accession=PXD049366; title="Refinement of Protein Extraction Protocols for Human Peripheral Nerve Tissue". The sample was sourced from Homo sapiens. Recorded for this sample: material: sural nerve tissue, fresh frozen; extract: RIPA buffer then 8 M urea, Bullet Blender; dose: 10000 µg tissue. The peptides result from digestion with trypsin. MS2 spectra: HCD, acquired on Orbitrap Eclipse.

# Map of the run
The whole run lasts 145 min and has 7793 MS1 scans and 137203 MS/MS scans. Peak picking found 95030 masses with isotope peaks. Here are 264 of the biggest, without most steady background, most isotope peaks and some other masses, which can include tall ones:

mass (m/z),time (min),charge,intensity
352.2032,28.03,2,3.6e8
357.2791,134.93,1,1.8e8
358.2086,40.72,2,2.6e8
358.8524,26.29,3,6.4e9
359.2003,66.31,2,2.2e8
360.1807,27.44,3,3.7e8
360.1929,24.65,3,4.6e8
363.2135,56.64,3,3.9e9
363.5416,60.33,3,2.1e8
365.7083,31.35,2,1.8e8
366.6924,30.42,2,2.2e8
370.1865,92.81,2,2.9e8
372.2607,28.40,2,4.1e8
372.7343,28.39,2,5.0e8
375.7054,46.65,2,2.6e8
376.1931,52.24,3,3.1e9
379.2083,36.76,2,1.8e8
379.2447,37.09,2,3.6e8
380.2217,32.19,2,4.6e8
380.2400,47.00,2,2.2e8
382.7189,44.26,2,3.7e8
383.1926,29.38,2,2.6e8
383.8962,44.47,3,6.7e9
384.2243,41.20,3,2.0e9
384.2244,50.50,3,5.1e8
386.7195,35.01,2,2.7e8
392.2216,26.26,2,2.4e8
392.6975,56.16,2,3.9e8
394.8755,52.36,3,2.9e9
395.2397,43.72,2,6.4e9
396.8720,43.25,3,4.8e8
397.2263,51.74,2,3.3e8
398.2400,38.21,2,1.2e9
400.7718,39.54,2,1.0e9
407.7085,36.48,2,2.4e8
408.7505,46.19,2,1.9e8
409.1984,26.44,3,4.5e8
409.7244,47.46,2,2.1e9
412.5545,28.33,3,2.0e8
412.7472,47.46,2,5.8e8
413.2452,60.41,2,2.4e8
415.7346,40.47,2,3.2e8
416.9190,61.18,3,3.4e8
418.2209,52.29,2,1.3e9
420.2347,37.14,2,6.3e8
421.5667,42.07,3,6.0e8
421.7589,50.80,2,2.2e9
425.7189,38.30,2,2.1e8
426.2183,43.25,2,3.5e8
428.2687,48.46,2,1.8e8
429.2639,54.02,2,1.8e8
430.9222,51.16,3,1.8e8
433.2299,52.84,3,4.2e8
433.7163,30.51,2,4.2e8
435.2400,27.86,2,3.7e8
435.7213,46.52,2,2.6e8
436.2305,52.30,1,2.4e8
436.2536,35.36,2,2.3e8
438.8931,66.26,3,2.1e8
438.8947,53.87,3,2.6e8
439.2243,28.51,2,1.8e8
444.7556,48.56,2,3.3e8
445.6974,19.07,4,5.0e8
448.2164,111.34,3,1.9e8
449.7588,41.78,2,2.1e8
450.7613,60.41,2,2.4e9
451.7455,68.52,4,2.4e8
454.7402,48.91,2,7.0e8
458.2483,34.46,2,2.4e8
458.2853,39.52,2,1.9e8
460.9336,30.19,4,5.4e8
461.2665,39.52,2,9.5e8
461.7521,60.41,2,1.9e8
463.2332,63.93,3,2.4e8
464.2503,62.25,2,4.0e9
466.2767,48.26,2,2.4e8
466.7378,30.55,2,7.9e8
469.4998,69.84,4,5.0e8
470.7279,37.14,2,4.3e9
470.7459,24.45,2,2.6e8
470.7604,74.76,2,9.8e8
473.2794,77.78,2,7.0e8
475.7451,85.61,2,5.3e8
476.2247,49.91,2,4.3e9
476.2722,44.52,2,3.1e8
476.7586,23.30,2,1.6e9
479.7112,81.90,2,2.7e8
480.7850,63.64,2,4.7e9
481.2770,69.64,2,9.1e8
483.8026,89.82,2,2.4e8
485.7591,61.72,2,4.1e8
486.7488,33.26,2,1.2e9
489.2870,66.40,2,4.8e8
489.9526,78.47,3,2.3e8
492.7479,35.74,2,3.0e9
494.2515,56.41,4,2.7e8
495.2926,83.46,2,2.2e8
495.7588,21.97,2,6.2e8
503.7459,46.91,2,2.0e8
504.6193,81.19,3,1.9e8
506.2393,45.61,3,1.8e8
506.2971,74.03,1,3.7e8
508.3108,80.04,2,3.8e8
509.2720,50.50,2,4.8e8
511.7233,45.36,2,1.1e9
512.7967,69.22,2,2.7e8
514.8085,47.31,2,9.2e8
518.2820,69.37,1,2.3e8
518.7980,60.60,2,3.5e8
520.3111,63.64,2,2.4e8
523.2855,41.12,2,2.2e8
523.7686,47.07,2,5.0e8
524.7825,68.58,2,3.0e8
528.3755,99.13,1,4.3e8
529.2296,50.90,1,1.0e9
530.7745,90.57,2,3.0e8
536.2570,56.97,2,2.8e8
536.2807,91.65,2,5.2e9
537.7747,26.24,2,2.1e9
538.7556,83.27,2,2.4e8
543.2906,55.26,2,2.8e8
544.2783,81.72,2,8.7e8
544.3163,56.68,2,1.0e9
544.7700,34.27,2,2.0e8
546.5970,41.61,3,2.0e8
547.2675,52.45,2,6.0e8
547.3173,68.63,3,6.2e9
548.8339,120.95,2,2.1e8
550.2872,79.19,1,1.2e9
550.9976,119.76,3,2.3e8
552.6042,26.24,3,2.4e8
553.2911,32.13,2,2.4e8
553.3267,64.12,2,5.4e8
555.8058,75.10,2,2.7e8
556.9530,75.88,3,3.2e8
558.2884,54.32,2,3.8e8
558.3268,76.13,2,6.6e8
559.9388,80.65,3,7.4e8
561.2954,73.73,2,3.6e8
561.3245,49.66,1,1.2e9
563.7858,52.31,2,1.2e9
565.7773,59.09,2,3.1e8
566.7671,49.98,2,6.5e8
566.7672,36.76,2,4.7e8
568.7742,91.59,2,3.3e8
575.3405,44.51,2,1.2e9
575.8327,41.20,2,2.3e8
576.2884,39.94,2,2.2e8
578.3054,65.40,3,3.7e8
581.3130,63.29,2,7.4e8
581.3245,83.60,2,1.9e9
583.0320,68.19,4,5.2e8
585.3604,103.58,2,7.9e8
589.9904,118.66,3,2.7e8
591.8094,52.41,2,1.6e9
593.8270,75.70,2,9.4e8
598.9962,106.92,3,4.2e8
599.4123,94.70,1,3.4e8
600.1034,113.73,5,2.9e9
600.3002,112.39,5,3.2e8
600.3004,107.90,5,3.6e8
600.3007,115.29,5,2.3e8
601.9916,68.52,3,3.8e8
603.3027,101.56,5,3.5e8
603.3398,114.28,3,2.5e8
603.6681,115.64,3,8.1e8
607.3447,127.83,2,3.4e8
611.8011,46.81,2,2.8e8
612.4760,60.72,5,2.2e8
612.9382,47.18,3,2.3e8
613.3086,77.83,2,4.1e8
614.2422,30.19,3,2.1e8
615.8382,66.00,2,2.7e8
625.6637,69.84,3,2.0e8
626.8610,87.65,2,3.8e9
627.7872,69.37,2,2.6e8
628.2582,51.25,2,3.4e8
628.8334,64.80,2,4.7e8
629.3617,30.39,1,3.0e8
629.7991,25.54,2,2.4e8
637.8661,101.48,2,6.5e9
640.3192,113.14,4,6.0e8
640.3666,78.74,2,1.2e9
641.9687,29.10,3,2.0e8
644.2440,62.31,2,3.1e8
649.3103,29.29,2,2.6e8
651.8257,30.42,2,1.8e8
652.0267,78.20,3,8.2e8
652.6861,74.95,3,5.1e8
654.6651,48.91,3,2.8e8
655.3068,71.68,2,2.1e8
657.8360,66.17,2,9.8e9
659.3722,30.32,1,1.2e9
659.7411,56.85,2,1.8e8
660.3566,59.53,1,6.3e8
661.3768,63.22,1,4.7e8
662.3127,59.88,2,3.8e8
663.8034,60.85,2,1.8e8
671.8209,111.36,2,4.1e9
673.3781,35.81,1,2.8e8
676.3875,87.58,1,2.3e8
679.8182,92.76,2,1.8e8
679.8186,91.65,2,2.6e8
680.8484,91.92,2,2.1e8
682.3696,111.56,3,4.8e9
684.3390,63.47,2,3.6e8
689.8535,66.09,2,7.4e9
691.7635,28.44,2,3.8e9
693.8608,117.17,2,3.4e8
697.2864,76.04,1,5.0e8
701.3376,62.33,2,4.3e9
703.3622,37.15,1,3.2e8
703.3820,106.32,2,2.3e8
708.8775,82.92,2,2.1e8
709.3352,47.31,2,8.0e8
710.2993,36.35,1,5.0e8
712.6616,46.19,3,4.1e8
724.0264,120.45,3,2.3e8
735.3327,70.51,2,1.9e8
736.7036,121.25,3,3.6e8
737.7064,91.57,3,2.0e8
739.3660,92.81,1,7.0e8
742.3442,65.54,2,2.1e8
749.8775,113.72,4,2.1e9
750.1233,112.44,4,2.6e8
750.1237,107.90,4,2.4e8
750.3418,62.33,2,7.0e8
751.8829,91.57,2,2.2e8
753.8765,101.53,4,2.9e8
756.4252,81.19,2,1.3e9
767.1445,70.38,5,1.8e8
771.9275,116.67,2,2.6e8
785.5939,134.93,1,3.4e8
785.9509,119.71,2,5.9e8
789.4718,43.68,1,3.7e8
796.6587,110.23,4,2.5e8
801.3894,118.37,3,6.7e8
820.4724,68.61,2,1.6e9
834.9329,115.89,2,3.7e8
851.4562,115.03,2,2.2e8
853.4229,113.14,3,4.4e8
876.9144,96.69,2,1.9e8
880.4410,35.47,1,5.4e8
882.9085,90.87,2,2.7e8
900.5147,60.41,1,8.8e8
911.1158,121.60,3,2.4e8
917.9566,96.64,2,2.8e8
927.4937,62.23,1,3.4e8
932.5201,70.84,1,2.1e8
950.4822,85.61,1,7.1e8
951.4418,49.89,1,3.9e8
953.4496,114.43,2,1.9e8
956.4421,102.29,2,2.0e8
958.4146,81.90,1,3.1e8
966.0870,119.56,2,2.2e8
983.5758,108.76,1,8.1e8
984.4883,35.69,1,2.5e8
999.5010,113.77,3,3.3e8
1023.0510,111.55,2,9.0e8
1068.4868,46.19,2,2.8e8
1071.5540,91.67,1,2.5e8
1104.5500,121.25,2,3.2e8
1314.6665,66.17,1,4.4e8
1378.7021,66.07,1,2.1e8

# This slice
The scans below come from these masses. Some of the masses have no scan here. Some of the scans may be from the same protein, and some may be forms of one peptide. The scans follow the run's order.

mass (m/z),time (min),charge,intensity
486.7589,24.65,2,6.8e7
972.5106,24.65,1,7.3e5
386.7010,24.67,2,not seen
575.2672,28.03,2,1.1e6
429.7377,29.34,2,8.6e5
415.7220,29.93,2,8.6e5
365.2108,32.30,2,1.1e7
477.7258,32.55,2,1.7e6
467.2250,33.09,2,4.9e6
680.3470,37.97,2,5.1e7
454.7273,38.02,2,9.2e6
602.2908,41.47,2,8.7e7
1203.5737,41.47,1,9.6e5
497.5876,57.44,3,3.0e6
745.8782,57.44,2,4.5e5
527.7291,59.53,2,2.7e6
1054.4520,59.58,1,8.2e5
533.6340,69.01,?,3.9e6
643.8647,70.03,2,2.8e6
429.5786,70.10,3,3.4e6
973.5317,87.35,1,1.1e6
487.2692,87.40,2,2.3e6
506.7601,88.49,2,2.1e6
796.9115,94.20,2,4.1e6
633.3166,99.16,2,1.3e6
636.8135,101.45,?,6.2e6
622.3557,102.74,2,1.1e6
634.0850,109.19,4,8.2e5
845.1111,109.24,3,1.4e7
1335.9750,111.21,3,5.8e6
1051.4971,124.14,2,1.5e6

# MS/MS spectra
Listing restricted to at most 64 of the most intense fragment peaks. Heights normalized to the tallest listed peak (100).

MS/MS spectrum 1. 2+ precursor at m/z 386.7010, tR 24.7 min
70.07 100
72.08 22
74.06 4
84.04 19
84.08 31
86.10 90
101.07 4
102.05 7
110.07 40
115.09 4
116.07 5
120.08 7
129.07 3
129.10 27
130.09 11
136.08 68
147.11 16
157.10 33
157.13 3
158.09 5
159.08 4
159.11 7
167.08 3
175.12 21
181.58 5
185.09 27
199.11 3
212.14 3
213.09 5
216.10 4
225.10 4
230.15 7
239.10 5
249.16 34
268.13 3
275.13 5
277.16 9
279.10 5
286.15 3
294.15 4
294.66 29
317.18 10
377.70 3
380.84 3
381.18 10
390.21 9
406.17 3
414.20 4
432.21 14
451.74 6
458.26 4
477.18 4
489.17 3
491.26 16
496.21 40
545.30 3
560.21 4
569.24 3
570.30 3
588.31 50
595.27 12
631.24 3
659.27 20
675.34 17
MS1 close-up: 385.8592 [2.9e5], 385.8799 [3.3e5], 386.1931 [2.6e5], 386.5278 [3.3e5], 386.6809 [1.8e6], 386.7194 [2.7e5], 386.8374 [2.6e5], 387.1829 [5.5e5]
Ranked matches:
  PSPTSQR, confident
Protein: Prelamin-A/C (LMNA, P02545)
Assignments:
  175.12 y1
  390.21 y3
  491.26 y4
  588.31 y5
  294.66 y5(2+)
  675.34 y6
  185.09 b2
  158.09 y1-NH3
  286.15 y2-NH3
  570.30 y5-H2O
  167.08 b2-H2O
  157.10 a2
  377.70 precursor-H2O(2+)
  414.20 internal PTSQ
  70.07 imm(P)
  74.06 imm(T)
  84.04 imm(Q-NH3)
  101.07 imm(Q)

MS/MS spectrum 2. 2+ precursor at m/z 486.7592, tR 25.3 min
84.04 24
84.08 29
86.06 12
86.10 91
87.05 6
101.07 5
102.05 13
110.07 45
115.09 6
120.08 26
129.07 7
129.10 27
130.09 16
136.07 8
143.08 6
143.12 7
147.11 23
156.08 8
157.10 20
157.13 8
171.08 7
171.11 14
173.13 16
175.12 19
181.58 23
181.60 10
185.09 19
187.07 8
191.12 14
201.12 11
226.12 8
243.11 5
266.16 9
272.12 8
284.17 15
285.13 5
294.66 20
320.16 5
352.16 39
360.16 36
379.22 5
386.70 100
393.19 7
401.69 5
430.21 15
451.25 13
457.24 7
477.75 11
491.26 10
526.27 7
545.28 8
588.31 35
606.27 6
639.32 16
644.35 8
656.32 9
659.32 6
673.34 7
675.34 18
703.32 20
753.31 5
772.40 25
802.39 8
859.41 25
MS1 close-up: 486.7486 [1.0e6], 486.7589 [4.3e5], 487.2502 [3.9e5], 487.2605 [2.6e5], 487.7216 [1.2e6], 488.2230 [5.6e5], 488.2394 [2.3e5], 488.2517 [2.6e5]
Compared with scan 1, the neutral mass is about 200.12 Da heavier. Shared peaks include scan 1's y1, y4, y5, y5(2+) and y6.
Ranked matches:
  LSPSPTSQR, confident
Protein: Prelamin-A/C (LMNA, P02545)
Assignments:
  175.12 y1
  491.26 y4
  588.31 y5
  294.66 y5(2+)
  675.34 y6
  772.40 y7
  386.70 y7(2+)
  201.12 b2
  173.13 a2
  477.75 precursor-H2O(2+)
  272.12 internal SPS
  84.04 imm(Q-NH3)
  86.10 imm(L/I)
  101.07 imm(Q)
Probably co-isolated: LGEQNFHK, 2+, precursor 486.75. Ions: y1 147.11, b2 171.11, y2 284.17, y4 545.28, y5 673.34, y6 802.39, y7 859.41

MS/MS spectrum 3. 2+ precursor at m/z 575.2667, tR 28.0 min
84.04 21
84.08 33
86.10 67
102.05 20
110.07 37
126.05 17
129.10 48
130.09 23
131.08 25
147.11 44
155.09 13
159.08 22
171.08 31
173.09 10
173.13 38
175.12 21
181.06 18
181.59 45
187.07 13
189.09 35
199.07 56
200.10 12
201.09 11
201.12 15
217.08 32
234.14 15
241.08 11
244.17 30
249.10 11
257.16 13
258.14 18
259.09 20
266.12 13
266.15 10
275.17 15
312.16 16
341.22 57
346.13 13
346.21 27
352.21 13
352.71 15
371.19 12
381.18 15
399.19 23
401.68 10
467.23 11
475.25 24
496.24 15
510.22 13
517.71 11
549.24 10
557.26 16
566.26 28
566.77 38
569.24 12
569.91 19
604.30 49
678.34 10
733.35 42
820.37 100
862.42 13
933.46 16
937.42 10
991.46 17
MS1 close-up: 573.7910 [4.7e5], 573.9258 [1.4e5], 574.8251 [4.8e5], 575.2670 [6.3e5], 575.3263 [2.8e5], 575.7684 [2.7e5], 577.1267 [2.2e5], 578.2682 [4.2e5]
Ranked matches:
  ESLSEEEAQK, confident
Protein: Serrate RNA effector molecule homolog (SRRT, Q9BXP5)
Assignments:
  147.11 y1
  275.17 y2
  346.21 y3
  475.25 y4
  604.30 y5
  733.35 y6
  820.37 y7
  933.46 y8
  467.23 y8(2+)
  217.08 b2
  129.10 y1-H2O
  130.09 y1-NH3
  257.16 y2-H2O
  258.14 y2-NH3
  401.68 y7-H2O(2+)
  199.07 b2-H2O
  312.16 b3-H2O
  399.19 b4-H2O
  102.05 a1
  189.09 a2
  566.26 precursor-H2O(2+)
  173.09 internal EA-CO
  173.13 internal SL-CO
  200.10 internal AQ
  201.09 internal EA
  201.12 internal SL
  241.08 internal EE-H2O
  259.09 internal EE
  346.13 internal SEE
  84.04 imm(E-H2O)
  84.08 imm(K-NH3)
  86.10 imm(L/I)
  566.77 precursor-H2O(2+) 13C

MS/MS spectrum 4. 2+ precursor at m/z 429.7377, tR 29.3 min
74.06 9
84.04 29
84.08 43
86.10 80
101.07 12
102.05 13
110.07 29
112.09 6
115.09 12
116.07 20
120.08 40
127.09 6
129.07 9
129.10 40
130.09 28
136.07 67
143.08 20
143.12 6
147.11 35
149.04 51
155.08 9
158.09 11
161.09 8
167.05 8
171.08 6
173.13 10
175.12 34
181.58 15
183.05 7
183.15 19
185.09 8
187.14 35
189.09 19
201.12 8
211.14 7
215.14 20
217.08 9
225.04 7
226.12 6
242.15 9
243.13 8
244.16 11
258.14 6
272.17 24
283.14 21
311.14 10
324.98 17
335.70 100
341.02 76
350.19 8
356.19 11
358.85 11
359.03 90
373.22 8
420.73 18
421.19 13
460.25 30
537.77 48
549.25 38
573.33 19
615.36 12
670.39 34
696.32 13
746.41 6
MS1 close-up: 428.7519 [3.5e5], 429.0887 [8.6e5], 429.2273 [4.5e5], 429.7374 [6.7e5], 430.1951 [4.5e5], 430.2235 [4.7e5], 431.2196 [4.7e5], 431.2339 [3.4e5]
Ranked matches:
  STPLSPTR, confident
Protein: Prelamin-A/C (LMNA, P02545)
Assignments:
  175.12 y1
  373.22 y3
  460.25 y4
  573.33 y5
  670.39 y6
  335.70 y6(2+)
  189.09 b2
  158.09 y1-NH3
  356.19 y3-NH3
  171.08 b2-H2O
  161.09 a2
  258.14 a3
  420.73 precursor-H2O(2+)
  74.06 imm(T)
  86.10 imm(L/I)
  112.09 imm(R-NH3)

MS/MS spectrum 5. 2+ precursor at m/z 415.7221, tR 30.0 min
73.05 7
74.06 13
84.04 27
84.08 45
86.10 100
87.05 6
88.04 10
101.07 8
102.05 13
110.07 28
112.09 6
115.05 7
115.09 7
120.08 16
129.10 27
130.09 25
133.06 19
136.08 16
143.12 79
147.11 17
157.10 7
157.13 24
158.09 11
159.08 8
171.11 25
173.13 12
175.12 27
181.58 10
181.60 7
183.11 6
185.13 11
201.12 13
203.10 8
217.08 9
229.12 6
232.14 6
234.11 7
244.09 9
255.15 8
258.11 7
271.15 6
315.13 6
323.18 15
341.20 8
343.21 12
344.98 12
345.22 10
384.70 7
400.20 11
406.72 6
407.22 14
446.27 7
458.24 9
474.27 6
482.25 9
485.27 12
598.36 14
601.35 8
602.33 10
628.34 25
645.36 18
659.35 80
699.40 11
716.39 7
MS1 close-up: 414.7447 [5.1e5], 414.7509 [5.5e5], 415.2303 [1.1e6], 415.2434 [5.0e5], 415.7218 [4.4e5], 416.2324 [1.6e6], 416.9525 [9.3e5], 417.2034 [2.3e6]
Ranked matches:
  TTGLDAPR, possible
Protein: Tenascin (TNC, P24821), if the peptide is right
Assignments:
  175.12 y1
  343.21 y3
  458.24 y4
  628.34 y6
  203.10 b2
  158.09 y1-NH3
  255.15 y2-NH3
  74.06 a1
  406.72 precursor-H2O(2+)
  86.10 imm(L/I)
  88.04 imm(D)
  112.09 imm(R-NH3)

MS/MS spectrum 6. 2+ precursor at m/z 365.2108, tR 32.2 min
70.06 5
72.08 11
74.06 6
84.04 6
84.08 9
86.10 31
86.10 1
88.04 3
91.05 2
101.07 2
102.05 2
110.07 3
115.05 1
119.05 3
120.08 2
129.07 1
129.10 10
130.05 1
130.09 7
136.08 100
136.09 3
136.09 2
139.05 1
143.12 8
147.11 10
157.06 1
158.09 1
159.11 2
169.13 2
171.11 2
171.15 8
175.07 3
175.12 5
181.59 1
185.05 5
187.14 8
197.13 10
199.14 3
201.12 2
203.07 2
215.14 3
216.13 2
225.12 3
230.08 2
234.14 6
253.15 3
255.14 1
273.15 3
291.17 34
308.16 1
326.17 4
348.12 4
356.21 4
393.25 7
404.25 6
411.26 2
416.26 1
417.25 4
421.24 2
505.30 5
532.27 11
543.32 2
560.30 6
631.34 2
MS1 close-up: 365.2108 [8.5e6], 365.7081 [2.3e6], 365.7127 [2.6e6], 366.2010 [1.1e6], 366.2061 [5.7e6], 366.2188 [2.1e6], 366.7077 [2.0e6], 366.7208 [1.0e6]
Ranked matches: none found

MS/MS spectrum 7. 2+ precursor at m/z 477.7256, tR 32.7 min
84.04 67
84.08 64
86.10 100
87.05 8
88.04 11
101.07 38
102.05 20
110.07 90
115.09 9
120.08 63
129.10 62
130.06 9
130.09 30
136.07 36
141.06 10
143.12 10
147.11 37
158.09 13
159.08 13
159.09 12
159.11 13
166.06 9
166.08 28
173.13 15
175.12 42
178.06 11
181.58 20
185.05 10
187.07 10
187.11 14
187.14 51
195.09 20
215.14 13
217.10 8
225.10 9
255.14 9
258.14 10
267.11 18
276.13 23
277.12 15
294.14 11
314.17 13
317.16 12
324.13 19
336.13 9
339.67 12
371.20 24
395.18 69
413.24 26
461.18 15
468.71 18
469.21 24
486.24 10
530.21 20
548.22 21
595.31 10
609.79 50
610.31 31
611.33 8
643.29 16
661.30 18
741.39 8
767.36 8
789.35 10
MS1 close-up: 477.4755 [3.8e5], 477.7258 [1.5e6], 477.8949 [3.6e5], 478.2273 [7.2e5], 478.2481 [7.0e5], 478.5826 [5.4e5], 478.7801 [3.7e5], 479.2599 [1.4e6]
Ranked matches:
  GHEHSIQF, confident
Protein: Tenascin (TNC, P24821)
Assignments:
  166.08 y1
  294.14 y2
  195.09 b2
  324.13 b3
  461.18 b4
  548.22 b5
  661.30 b6
  789.35 b7
  395.18 b7(2+)
  276.13 y2-H2O
  277.12 y2-NH3
  530.21 b5-H2O
  643.29 b6-H2O
  468.71 precursor-H2O(2+)
  469.21 precursor-NH3(2+)
  84.04 imm(E-H2O)
  86.10 imm(L/I)
  101.07 imm(Q)
  102.05 imm(E)
  110.07 imm(H)
  120.08 imm(F)

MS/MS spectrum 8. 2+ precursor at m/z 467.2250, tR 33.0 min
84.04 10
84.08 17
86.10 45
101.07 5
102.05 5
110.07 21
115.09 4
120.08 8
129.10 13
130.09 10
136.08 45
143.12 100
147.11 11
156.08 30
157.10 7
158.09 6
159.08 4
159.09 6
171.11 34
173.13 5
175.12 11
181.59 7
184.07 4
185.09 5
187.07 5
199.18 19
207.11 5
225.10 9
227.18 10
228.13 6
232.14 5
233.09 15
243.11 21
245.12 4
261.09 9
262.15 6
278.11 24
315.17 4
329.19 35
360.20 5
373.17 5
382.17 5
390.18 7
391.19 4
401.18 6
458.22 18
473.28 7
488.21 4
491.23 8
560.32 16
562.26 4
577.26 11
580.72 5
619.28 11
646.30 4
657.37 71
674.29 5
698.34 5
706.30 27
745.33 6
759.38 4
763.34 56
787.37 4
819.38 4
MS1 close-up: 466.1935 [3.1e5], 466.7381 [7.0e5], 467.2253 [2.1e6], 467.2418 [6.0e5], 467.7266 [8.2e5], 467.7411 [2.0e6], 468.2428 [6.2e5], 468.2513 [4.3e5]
Ranked matches:
  AVGSGATFSH, confident
Protein: Complement C4-B (C4B, P0C0L5) (or a close relative)
Assignments:
  156.08 y1
  243.11 y2
  390.18 y3
  491.23 y4
  562.26 y5
  619.28 y6
  763.34 y8
  382.17 y8(2+)
  171.11 b2
  228.13 b3
  315.17 b4
  225.10 y2-H2O
  745.33 y8-H2O
  373.17 y8-H2O(2+)
  143.12 a2
  458.22 precursor-H2O(2+)
  129.10 internal VG-CO
  157.10 internal VG
  110.07 imm(H)
  120.08 imm(F)

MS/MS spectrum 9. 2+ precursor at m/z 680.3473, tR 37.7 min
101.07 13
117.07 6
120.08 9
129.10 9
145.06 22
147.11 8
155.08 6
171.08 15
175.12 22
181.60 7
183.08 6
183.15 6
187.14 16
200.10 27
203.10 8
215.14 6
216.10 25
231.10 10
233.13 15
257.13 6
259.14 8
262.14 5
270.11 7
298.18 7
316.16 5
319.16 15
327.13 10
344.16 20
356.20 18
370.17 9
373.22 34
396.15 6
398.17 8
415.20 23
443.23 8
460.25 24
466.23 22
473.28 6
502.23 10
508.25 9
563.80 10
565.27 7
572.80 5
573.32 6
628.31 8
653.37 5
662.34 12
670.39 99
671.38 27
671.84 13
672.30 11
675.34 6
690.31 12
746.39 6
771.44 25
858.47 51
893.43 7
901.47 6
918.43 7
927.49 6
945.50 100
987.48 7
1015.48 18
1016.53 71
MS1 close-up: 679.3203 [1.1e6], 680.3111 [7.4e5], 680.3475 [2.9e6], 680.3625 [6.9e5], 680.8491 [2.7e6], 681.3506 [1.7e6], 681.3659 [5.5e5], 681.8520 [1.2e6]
Relative to scan 4, the neutral mass is about 501.22 Da heavier. The peaks in common include scan 4's y1, y3, y4 and y6. Moved by the same mass: that scan's b2 to 690.31 (b8 here).
Ranked matches:
  SGAQASSTPLSPTR, confident
Protein: Prelamin-A/C (LMNA, P02545)
Assignments:
  175.12 y1
  373.22 y3
  460.25 y4
  670.39 y6
  771.44 y7
  858.47 y8
  945.50 y9
  1016.53 y10
  572.80 y11(2+)
  145.06 b2
  216.10 b3
  344.16 b4
  415.20 b5
  502.23 b6
  690.31 b8
  987.48 b11
  259.14 y2-NH3
  356.20 y3-NH3
  443.23 y4-NH3
  653.37 y6-NH3
  927.49 y9-H2O
  563.80 y11-H2O(2+)
  327.13 b4-NH3
  398.17 b5-NH3
  117.07 a2
  316.16 a4
  671.84 precursor-NH3(2+)
  200.10 internal AQ
  257.13 internal GAQ
  298.18 internal PLS
  101.07 imm(Q)

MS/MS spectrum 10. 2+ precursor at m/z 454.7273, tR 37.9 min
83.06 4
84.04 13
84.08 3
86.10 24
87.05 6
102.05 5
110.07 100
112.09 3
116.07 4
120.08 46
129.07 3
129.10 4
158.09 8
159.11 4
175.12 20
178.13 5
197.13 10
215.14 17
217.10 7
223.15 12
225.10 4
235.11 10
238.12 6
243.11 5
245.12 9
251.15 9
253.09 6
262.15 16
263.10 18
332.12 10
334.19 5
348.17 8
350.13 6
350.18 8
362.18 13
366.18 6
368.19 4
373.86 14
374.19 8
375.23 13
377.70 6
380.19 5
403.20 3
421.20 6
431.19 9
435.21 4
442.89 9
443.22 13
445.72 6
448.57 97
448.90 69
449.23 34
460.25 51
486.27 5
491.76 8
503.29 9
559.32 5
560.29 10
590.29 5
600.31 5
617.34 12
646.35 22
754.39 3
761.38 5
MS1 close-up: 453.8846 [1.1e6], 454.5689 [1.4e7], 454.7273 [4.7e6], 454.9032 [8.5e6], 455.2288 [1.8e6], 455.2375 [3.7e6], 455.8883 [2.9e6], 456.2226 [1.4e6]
Ranked matches:
  FDSVPTSR, confident
Protein: Complement C4-B (C4B, P0C0L5) (or a close relative)
Assignments:
  175.12 y1
  262.15 y2
  460.25 y4
  559.32 y5
  646.35 y6
  761.38 y7
  263.10 b2
  350.13 b3
  158.09 y1-NH3
  245.12 y2-NH3
  443.22 y4-NH3
  332.12 b3-H2O
  431.19 b4-H2O
  235.11 a2
  445.72 precursor-H2O(2+)
  112.09 imm(R-NH3)
  120.08 imm(F)

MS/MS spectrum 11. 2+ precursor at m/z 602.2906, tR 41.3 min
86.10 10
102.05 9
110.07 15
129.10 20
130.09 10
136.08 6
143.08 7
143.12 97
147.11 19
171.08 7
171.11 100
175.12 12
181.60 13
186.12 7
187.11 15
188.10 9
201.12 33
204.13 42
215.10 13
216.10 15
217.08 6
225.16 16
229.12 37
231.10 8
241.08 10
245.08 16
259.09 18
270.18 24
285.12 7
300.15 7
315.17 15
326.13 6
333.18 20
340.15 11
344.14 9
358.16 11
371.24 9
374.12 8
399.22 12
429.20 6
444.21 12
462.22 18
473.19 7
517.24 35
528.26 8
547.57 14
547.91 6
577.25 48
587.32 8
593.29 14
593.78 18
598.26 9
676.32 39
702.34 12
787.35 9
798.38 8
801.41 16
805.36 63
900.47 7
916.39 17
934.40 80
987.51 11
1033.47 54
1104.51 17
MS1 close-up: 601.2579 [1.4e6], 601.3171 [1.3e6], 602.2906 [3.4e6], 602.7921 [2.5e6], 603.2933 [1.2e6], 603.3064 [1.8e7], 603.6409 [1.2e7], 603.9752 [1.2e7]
Ranked matches:
  VAVEEVDEEGK, confident
Protein: Prelamin-A/C (LMNA, P02545)
Assignments:
  147.11 y1
  204.13 y2
  333.18 y3
  462.22 y4
  577.25 y5
  676.32 y6
  805.36 y7
  934.40 y8
  1033.47 y9
  517.24 y9(2+)
  1104.51 y10
  171.11 b2
  270.18 b3
  399.22 b4
  528.26 b5
  129.10 y1-H2O
  130.09 y1-NH3
  186.12 y2-H2O
  187.11 y2-NH3
  315.17 y3-H2O
  444.21 y4-H2O
  787.35 y7-H2O
  916.39 y8-H2O
  143.12 a2
  593.29 precursor-H2O(2+)
  201.12 internal VE-CO
  215.10 internal VD
  217.08 internal DE-CO
  229.12 internal VE
  231.10 internal EE-CO
  241.08 internal EE-H2O
  245.08 internal DE
  259.09 internal EE
  300.15 internal AVE
  326.13 internal EVD-H2O
  340.15 internal VEE-H2O
  344.14 internal EVD
  358.16 internal VEE
  429.20 internal AVEE
  473.19 internal EEVD
  102.05 imm(E)
  593.78 precursor-H2O(2+) 13C

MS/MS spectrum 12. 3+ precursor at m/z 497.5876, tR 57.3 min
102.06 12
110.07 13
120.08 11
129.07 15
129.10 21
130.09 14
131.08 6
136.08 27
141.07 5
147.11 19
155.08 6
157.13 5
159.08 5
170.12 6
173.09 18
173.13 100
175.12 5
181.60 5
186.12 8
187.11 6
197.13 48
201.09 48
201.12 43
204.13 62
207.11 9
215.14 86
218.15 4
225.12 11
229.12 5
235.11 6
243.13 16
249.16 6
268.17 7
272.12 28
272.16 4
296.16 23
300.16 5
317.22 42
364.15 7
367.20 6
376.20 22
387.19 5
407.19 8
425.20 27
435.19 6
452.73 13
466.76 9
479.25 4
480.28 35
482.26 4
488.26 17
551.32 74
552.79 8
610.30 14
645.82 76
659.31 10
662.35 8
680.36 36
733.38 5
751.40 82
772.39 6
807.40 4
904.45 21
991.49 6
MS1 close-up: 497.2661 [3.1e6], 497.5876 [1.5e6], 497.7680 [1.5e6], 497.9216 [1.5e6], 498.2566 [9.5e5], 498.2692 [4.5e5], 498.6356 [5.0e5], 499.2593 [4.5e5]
Ranked matches:
  SLADLSPSTHYTAK, confident
Protein: Tenascin (TNC, P24821)
Assignments:
  147.11 y1
  218.15 y2
  482.26 y4
  807.40 y7
  904.45 y8
  452.73 y8(2+)
  991.49 y9
  552.79 y10(2+)
  610.30 y11(2+)
  645.82 y12(2+)
  201.12 b2
  272.16 b3
  387.19 b4
  129.10 y1-H2O
  130.09 y1-NH3
  173.13 a2
  272.12 internal SPS
  300.16 internal LAD
  110.07 imm(H)
  136.08 imm(Y)

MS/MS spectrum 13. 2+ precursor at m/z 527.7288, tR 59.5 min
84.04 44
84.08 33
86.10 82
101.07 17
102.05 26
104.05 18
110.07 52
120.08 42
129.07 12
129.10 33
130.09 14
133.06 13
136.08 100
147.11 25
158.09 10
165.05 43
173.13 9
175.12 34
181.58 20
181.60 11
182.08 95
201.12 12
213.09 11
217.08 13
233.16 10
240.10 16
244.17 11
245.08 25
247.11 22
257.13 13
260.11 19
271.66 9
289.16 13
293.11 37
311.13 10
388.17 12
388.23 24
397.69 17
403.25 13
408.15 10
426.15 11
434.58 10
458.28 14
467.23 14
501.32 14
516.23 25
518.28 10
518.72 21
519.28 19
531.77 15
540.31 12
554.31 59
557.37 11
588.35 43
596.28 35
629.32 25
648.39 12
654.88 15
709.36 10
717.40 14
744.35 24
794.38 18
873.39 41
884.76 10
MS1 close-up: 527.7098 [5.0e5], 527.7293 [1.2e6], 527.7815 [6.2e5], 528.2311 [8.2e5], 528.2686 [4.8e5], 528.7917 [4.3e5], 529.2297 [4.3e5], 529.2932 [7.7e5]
Ranked matches:
  MQQQLDEY, confident
Protein: Prelamin-A/C (LMNA, P02545)
Assignments:
  182.08 y1
  311.13 y2
  426.15 y3
  260.11 b2
  388.17 b3
  516.23 b4
  629.32 b5
  744.35 b6
  873.39 b7
  293.11 y2-H2O
  408.15 y3-H2O
  518.72 precursor-H2O(2+)
  84.04 imm(E-H2O)
  86.10 imm(L/I)
  104.05 imm(M)
  136.08 imm(Y)

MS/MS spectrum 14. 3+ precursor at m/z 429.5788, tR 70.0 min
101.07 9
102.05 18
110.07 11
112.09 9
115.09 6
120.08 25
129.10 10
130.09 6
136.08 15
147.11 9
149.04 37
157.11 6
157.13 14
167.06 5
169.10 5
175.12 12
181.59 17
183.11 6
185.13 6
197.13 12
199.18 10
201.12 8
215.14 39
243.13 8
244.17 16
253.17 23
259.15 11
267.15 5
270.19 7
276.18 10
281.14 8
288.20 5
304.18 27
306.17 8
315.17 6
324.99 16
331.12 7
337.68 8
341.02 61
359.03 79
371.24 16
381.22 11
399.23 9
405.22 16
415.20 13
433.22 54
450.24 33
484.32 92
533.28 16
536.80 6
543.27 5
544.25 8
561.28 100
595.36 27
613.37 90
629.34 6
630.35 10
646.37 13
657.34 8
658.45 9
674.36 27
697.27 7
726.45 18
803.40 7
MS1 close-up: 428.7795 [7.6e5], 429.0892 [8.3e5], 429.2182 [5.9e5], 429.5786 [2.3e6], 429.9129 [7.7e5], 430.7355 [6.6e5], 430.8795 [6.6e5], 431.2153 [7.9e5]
Ranked matches:
  RFEQLELRPV, confident
Protein: Complement C4-B (C4B, P0C0L5) (or a close relative)
Assignments:
  215.14 y2
  371.24 y3
  484.32 y4
  613.37 y5
  726.45 y6
  304.18 b2
  433.22 b3
  561.28 b4
  281.14 b4(2+)
  674.36 b5
  337.68 b5(2+)
  803.40 b6
  536.80 b8(2+)
  197.13 y2-H2O
  595.36 y5-H2O
  415.20 b3-H2O
  543.27 b4-H2O
  544.25 b4-NH3
  657.34 b5-NH3
  276.18 a2
  405.22 a3
  533.28 a4
  646.37 a5
  243.13 internal LE
  270.19 internal LR
  381.22 internal ELR-H2O
  399.23 internal ELR
  101.07 imm(Q)
  102.05 imm(E)
  112.09 imm(R-NH3)
  120.08 imm(F)

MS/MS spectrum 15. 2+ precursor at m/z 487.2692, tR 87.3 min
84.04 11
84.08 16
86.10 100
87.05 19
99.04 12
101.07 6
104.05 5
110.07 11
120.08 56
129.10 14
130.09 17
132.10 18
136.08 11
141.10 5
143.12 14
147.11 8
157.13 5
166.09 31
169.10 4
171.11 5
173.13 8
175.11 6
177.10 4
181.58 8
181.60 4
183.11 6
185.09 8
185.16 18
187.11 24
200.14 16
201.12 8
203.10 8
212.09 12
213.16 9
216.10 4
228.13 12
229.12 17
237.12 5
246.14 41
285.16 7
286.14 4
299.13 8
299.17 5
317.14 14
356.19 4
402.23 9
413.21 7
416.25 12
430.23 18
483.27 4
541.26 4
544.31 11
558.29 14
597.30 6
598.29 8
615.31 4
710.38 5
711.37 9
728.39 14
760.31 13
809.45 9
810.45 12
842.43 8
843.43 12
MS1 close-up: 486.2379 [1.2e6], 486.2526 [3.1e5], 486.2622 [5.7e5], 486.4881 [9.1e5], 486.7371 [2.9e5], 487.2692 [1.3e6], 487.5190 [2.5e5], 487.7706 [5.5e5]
Ranked matches:
  TTNIQGINL, confident
Protein: Complement C4-B (C4B, P0C0L5) (or a close relative)
Assignments:
  132.10 y1
  246.14 y2
  416.25 y4
  544.31 y5
  203.10 b2
  317.14 b3
  430.23 b4
  558.29 b5
  615.31 b6
  728.39 b7
  842.43 b8
  228.13 y2-H2O
  229.12 y2-NH3
  185.09 b2-H2O
  299.13 b3-H2O
  541.26 b5-NH3
  597.30 b6-H2O
  710.38 b7-H2O
  711.37 b7-NH3
  175.11 a2
  402.23 a4
  143.12 internal GI-CO
  171.11 internal GI
  216.10 internal TN
  285.16 internal GIN
  299.17 internal IQG
  356.19 internal NIQ
  413.21 internal NIQG
  84.04 imm(Q-NH3)
  86.10 imm(L/I)
  87.05 imm(N)
  101.07 imm(Q)

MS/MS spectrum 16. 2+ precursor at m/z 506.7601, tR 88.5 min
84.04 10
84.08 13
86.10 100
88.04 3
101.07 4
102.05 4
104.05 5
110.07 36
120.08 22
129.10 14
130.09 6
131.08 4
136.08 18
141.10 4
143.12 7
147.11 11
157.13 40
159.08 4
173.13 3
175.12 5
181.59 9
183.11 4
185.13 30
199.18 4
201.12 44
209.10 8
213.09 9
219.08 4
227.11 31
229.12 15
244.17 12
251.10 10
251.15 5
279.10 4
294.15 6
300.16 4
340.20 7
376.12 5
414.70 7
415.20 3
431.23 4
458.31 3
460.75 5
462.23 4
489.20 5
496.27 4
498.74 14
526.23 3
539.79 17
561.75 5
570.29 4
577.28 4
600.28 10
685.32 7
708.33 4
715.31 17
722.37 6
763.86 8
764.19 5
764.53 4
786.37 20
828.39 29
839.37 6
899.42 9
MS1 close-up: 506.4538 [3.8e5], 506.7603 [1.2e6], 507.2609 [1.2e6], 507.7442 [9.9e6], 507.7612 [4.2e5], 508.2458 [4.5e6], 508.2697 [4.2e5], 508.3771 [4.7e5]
Ranked matches:
  LALDMEIHA, confident
Protein: Prelamin-A/C (LMNA, P02545)
Assignments:
  227.11 y2
  340.20 y3
  600.28 y5
  715.31 y6
  828.39 y7
  414.70 y7(2+)
  899.42 y8
  185.13 b2
  462.23 b8(2+)
  209.10 y2-H2O
  157.13 a2
  201.12 internal LD-CO
  229.12 internal LD
  251.15 internal IH
  300.16 internal ALD
  376.12 internal DME
  489.20 internal LDME
  84.04 imm(E-H2O)
  86.10 imm(L/I)
  88.04 imm(D)
  102.05 imm(E)
  104.05 imm(M)
  110.07 imm(H)

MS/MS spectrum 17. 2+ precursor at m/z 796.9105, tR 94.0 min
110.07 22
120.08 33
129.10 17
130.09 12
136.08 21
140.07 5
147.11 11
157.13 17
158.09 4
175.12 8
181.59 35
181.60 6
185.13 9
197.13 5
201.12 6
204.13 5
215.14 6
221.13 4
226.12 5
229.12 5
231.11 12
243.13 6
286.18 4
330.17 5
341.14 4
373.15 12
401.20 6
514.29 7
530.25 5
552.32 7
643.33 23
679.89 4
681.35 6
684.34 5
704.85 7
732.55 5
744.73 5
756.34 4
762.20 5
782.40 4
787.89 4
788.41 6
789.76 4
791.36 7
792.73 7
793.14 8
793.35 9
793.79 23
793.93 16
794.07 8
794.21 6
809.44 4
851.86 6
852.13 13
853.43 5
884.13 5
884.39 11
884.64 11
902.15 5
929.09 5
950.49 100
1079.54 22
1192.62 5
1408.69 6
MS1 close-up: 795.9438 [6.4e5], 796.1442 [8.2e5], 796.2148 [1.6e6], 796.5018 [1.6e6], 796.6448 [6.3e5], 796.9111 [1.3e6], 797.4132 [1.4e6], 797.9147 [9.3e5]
Ranked matches:
  ALTDLEPATEYTLR, confident
Protein: Tenascin (TNC, P24821)
Assignments:
  175.12 y1
  552.32 y4
  681.35 y5
  782.40 y6
  950.49 y8
  1079.54 y9
  1192.62 y10
  1408.69 y12
  704.85 y12(2+)
  185.13 b2
  286.18 b3
  401.20 b4
  514.29 b5
  643.33 b6
  158.09 y1-NH3
  157.13 a2
  788.41 precursor-NH3(2+)
  197.13 internal LT-H2O
  201.12 internal DL-CO
  215.14 internal LT
  229.12 internal DL
  243.13 internal LE
  330.17 internal LTD
  136.08 imm(Y)

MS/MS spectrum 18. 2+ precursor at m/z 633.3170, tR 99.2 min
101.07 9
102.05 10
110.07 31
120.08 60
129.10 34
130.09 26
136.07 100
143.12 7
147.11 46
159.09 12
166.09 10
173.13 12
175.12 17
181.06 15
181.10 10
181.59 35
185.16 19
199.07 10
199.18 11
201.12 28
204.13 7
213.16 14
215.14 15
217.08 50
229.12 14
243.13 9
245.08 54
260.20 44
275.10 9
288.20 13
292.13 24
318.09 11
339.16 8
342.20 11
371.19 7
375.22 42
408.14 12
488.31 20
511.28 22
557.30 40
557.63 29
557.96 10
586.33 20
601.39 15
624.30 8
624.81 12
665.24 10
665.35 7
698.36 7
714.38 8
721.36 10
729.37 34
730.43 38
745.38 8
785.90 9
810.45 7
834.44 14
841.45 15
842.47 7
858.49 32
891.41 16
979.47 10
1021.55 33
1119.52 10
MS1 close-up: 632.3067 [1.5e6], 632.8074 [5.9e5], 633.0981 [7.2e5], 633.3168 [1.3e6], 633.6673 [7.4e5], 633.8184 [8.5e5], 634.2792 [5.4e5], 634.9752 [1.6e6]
Ranked matches:
  DEYQELLDIK, confident
Protein: Prelamin-A/C (LMNA, P02545)
Assignments:
  147.11 y1
  260.20 y2
  375.22 y3
  488.31 y4
  601.39 y5
  730.43 y6
  858.49 y7
  1021.55 y8
  511.28 y8(2+)
  245.08 b2
  408.14 b3
  665.24 b5
  891.41 b7
  1119.52 b9
  129.10 y1-H2O
  130.09 y1-NH3
  217.08 a2
  624.30 precursor-H2O(2+)
  624.81 precursor-NH3(2+)
  201.12 internal LD-CO
  215.14 internal EL-CO
  229.12 internal LD
  243.13 internal EL
  292.13 internal YQ
  342.20 internal LLD
  371.19 internal QEL
  101.07 imm(Q)
  102.05 imm(E)
  136.07 imm(Y)

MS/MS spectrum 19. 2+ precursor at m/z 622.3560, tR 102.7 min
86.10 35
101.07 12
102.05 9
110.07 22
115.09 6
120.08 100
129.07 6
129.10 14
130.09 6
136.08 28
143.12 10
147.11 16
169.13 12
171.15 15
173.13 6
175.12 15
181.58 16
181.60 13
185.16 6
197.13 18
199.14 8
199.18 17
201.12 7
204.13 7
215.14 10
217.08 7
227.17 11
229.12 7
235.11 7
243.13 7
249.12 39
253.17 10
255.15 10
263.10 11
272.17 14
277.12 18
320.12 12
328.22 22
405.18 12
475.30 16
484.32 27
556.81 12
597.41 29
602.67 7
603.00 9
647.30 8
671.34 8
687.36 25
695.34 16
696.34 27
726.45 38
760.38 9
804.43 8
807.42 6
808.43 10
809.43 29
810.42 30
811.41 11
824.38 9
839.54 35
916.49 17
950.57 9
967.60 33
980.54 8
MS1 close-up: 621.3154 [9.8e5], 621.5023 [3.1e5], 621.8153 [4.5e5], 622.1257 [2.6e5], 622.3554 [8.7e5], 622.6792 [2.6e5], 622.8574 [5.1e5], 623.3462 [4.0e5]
Ranked matches:
  FEQLELRPVL, confident
Protein: Complement C4-B (C4B, P0C0L5) (or a close relative)
Assignments:
  328.22 y3
  484.32 y4
  597.41 y5
  726.45 y6
  839.54 y7
  967.60 y8
  277.12 b2
  405.18 b3
  647.30 b5
  916.49 b7
  556.81 b9(2+)
  950.57 y8-NH3
  475.30 y8-H2O(2+)
  249.12 a2
  169.13 internal PV-CO
  197.13 internal PV
  215.14 internal LE-CO
  243.13 internal LE
  86.10 imm(L/I)
  101.07 imm(Q)
  102.05 imm(E)
  120.08 imm(F)

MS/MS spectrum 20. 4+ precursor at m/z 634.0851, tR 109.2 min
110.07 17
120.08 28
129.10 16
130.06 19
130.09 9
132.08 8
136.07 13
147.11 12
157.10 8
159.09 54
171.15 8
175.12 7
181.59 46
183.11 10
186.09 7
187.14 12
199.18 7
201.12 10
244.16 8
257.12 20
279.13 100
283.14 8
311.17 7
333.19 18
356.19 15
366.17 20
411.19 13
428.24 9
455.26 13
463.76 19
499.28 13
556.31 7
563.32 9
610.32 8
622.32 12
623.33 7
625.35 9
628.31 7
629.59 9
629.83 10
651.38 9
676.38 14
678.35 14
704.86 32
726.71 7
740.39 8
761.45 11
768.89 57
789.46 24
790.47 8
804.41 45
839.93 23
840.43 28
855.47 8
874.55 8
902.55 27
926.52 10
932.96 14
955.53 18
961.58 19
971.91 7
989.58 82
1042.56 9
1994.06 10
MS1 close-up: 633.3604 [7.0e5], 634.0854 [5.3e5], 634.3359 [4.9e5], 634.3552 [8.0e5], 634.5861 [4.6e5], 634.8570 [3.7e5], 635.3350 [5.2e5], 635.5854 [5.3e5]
Ranked matches:
  AGQVVTIWAAGAGATHSPPTDLVWK, confident
Protein: Prelamin-A/C (LMNA, P02545)
Assignments:
  147.11 y1
  333.19 y2
  955.53 y8
  1042.56 y9
  704.86 y13(2+)
  740.39 y14(2+)
  768.89 y15(2+)
  804.41 y16(2+)
  839.93 y17(2+)
  932.96 y18(2+)
  622.32 y18(3+)
  726.71 y21(3+)
  257.12 b3
  356.19 b4
  455.26 b5
  556.31 b6
  855.47 b8
  926.52 b9
  129.10 y1-H2O
  130.09 y1-NH3
  651.38 b7-H2O
  629.59 precursor-H2O(4+)
  629.83 precursor-NH3(4+)
  186.09 internal GAG
  411.19 internal PPTD
  110.07 imm(H)
  159.09 imm(W)
  840.43 y17(2+) 13C

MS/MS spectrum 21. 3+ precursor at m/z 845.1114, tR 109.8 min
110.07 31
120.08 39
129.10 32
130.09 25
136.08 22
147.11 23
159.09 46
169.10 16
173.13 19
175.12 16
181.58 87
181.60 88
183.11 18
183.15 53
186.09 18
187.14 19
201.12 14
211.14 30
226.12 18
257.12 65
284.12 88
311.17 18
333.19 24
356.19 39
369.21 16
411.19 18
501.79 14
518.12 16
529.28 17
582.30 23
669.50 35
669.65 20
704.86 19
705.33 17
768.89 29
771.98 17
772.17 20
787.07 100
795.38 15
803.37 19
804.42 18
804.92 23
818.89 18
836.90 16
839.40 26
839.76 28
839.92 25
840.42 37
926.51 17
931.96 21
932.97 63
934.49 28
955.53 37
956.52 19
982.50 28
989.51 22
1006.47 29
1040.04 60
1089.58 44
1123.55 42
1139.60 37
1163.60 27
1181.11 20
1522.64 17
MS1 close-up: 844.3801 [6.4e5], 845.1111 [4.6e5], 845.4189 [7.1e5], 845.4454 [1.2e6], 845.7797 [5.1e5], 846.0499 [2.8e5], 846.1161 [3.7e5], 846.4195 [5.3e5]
Same neutral mass as scan 20, in a different charge state. The peaks in common include that scan's y1, y2, y8, y13(2+), y15(2+), y16(2+), y17(2+) and y18(2+).
Ranked matches:
  AGQVVTIWAAGAGATHSPPTDLVWK, confident
Protein: Prelamin-A/C (LMNA, P02545)
Assignments:
  147.11 y1
  333.19 y2
  955.53 y8
  704.86 y13(2+)
  768.89 y15(2+)
  804.42 y16(2+)
  839.92 y17(2+)
  932.97 y18(2+)
  989.51 y19(2+)
  1040.04 y20(2+)
  1089.58 y21(2+)
  257.12 b3
  356.19 b4
  926.51 b9
  129.10 y1-H2O
  130.09 y1-NH3
  186.09 internal GAG
  411.19 internal PPTD
  110.07 imm(H)
  159.09 imm(W)
  804.92 y16(2+) 13C
  840.42 y17(2+) 13C

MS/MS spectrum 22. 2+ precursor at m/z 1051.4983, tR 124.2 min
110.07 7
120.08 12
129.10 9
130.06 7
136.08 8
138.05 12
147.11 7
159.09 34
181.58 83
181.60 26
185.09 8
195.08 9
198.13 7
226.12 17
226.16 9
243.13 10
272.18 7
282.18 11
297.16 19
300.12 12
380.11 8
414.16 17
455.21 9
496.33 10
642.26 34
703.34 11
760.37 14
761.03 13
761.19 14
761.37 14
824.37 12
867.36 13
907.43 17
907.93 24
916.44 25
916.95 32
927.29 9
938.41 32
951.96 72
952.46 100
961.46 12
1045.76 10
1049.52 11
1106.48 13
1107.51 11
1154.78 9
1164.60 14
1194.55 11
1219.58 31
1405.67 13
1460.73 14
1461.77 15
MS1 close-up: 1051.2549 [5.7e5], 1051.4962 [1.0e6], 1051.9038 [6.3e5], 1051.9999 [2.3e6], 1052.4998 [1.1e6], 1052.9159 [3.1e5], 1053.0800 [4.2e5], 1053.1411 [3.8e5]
Ranked matches:
  NPSDPMPQAPALWIETTAY, probable
Protein: Complement C4-B (C4B, P0C0L5) (or a close relative)
Assignments:
  455.21 y4
  1164.60 y10
  1460.73 y13
  414.16 b4
  642.26 b6
  867.36 b8
  938.41 b9
  1106.48 b11
  1219.58 b12
  1405.67 b13
  1049.52 y9-H2O
  195.08 b2-NH3
  282.18 internal PAL
  297.16 internal PQA
  300.12 internal PSD
  136.08 imm(Y)
  159.09 imm(W)

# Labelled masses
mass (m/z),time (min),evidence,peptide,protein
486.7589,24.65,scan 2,LSPSPTSQR,LMNA
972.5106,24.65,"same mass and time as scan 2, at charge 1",LSPSPTSQR,LMNA
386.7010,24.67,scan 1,PSPTSQR,LMNA
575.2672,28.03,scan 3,ESLSEEEAQK,SRRT
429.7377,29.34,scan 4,STPLSPTR,LMNA
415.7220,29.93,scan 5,TTGLDAPR (uncertain),"TNC, if the peptide is right"
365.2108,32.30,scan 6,unassigned,-
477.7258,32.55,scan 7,GHEHSIQF,TNC
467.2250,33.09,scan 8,AVGSGATFSH,C4B (or a close relative)
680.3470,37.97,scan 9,SGAQASSTPLSPTR,LMNA
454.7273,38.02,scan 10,FDSVPTSR,C4B (or a close relative)
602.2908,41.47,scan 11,VAVEEVDEEGK,LMNA
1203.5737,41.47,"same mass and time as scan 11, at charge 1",VAVEEVDEEGK,LMNA
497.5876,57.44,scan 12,SLADLSPSTHYTAK,TNC
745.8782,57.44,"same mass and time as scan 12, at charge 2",SLADLSPSTHYTAK,TNC
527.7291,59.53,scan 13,MQQQLDEY,LMNA
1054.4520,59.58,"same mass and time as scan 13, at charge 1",MQQQLDEY,LMNA
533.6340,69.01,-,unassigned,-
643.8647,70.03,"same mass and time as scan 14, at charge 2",RFEQLELRPV,C4B (or a close relative)
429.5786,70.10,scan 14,RFEQLELRPV,C4B (or a close relative)
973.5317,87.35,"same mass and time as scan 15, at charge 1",TTNIQGINL,C4B (or a close relative)
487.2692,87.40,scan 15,TTNIQGINL,C4B (or a close relative)
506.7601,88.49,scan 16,LALDMEIHA,LMNA
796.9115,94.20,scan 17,ALTDLEPATEYTLR,TNC
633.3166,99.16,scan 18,DEYQELLDIK,LMNA
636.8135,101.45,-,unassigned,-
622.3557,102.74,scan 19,FEQLELRPVL,C4B (or a close relative)
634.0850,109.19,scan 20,AGQVVTIWAAGAGATHSPPTDLVWK,LMNA
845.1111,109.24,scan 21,AGQVVTIWAAGAGATHSPPTDLVWK,LMNA
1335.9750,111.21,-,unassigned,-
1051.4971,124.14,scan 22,NPSDPMPQAPALWIETTAY,C4B (or a close relative)

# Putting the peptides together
- Scans 1, 2, 4, 9, 11, 13, 16, 18, 20 and 21: 9 peptides of Prelamin-A/C (LMNA, P02545). These scans cover residues 12-25, 352-375, 389-397, 440-450 and 491-515 of its 664 residues.
- Scans 7, 12 and 17: 3 peptides of Tenascin (TNC, P24821). These scans cover residues 1853-1866, 1941-1954 and 2174-2181 of its 2201 residues. Scan 5 may belong here too.
- Scans 8, 10, 14, 15, 19 and 22: 6 peptides of Complement C4-B (C4B, P0C0L5). These scans cover residues 124-132, 495-504, 845-855, 1249-1267 and 1526-1533 of its 1744 residues. Each could also come from a close relative.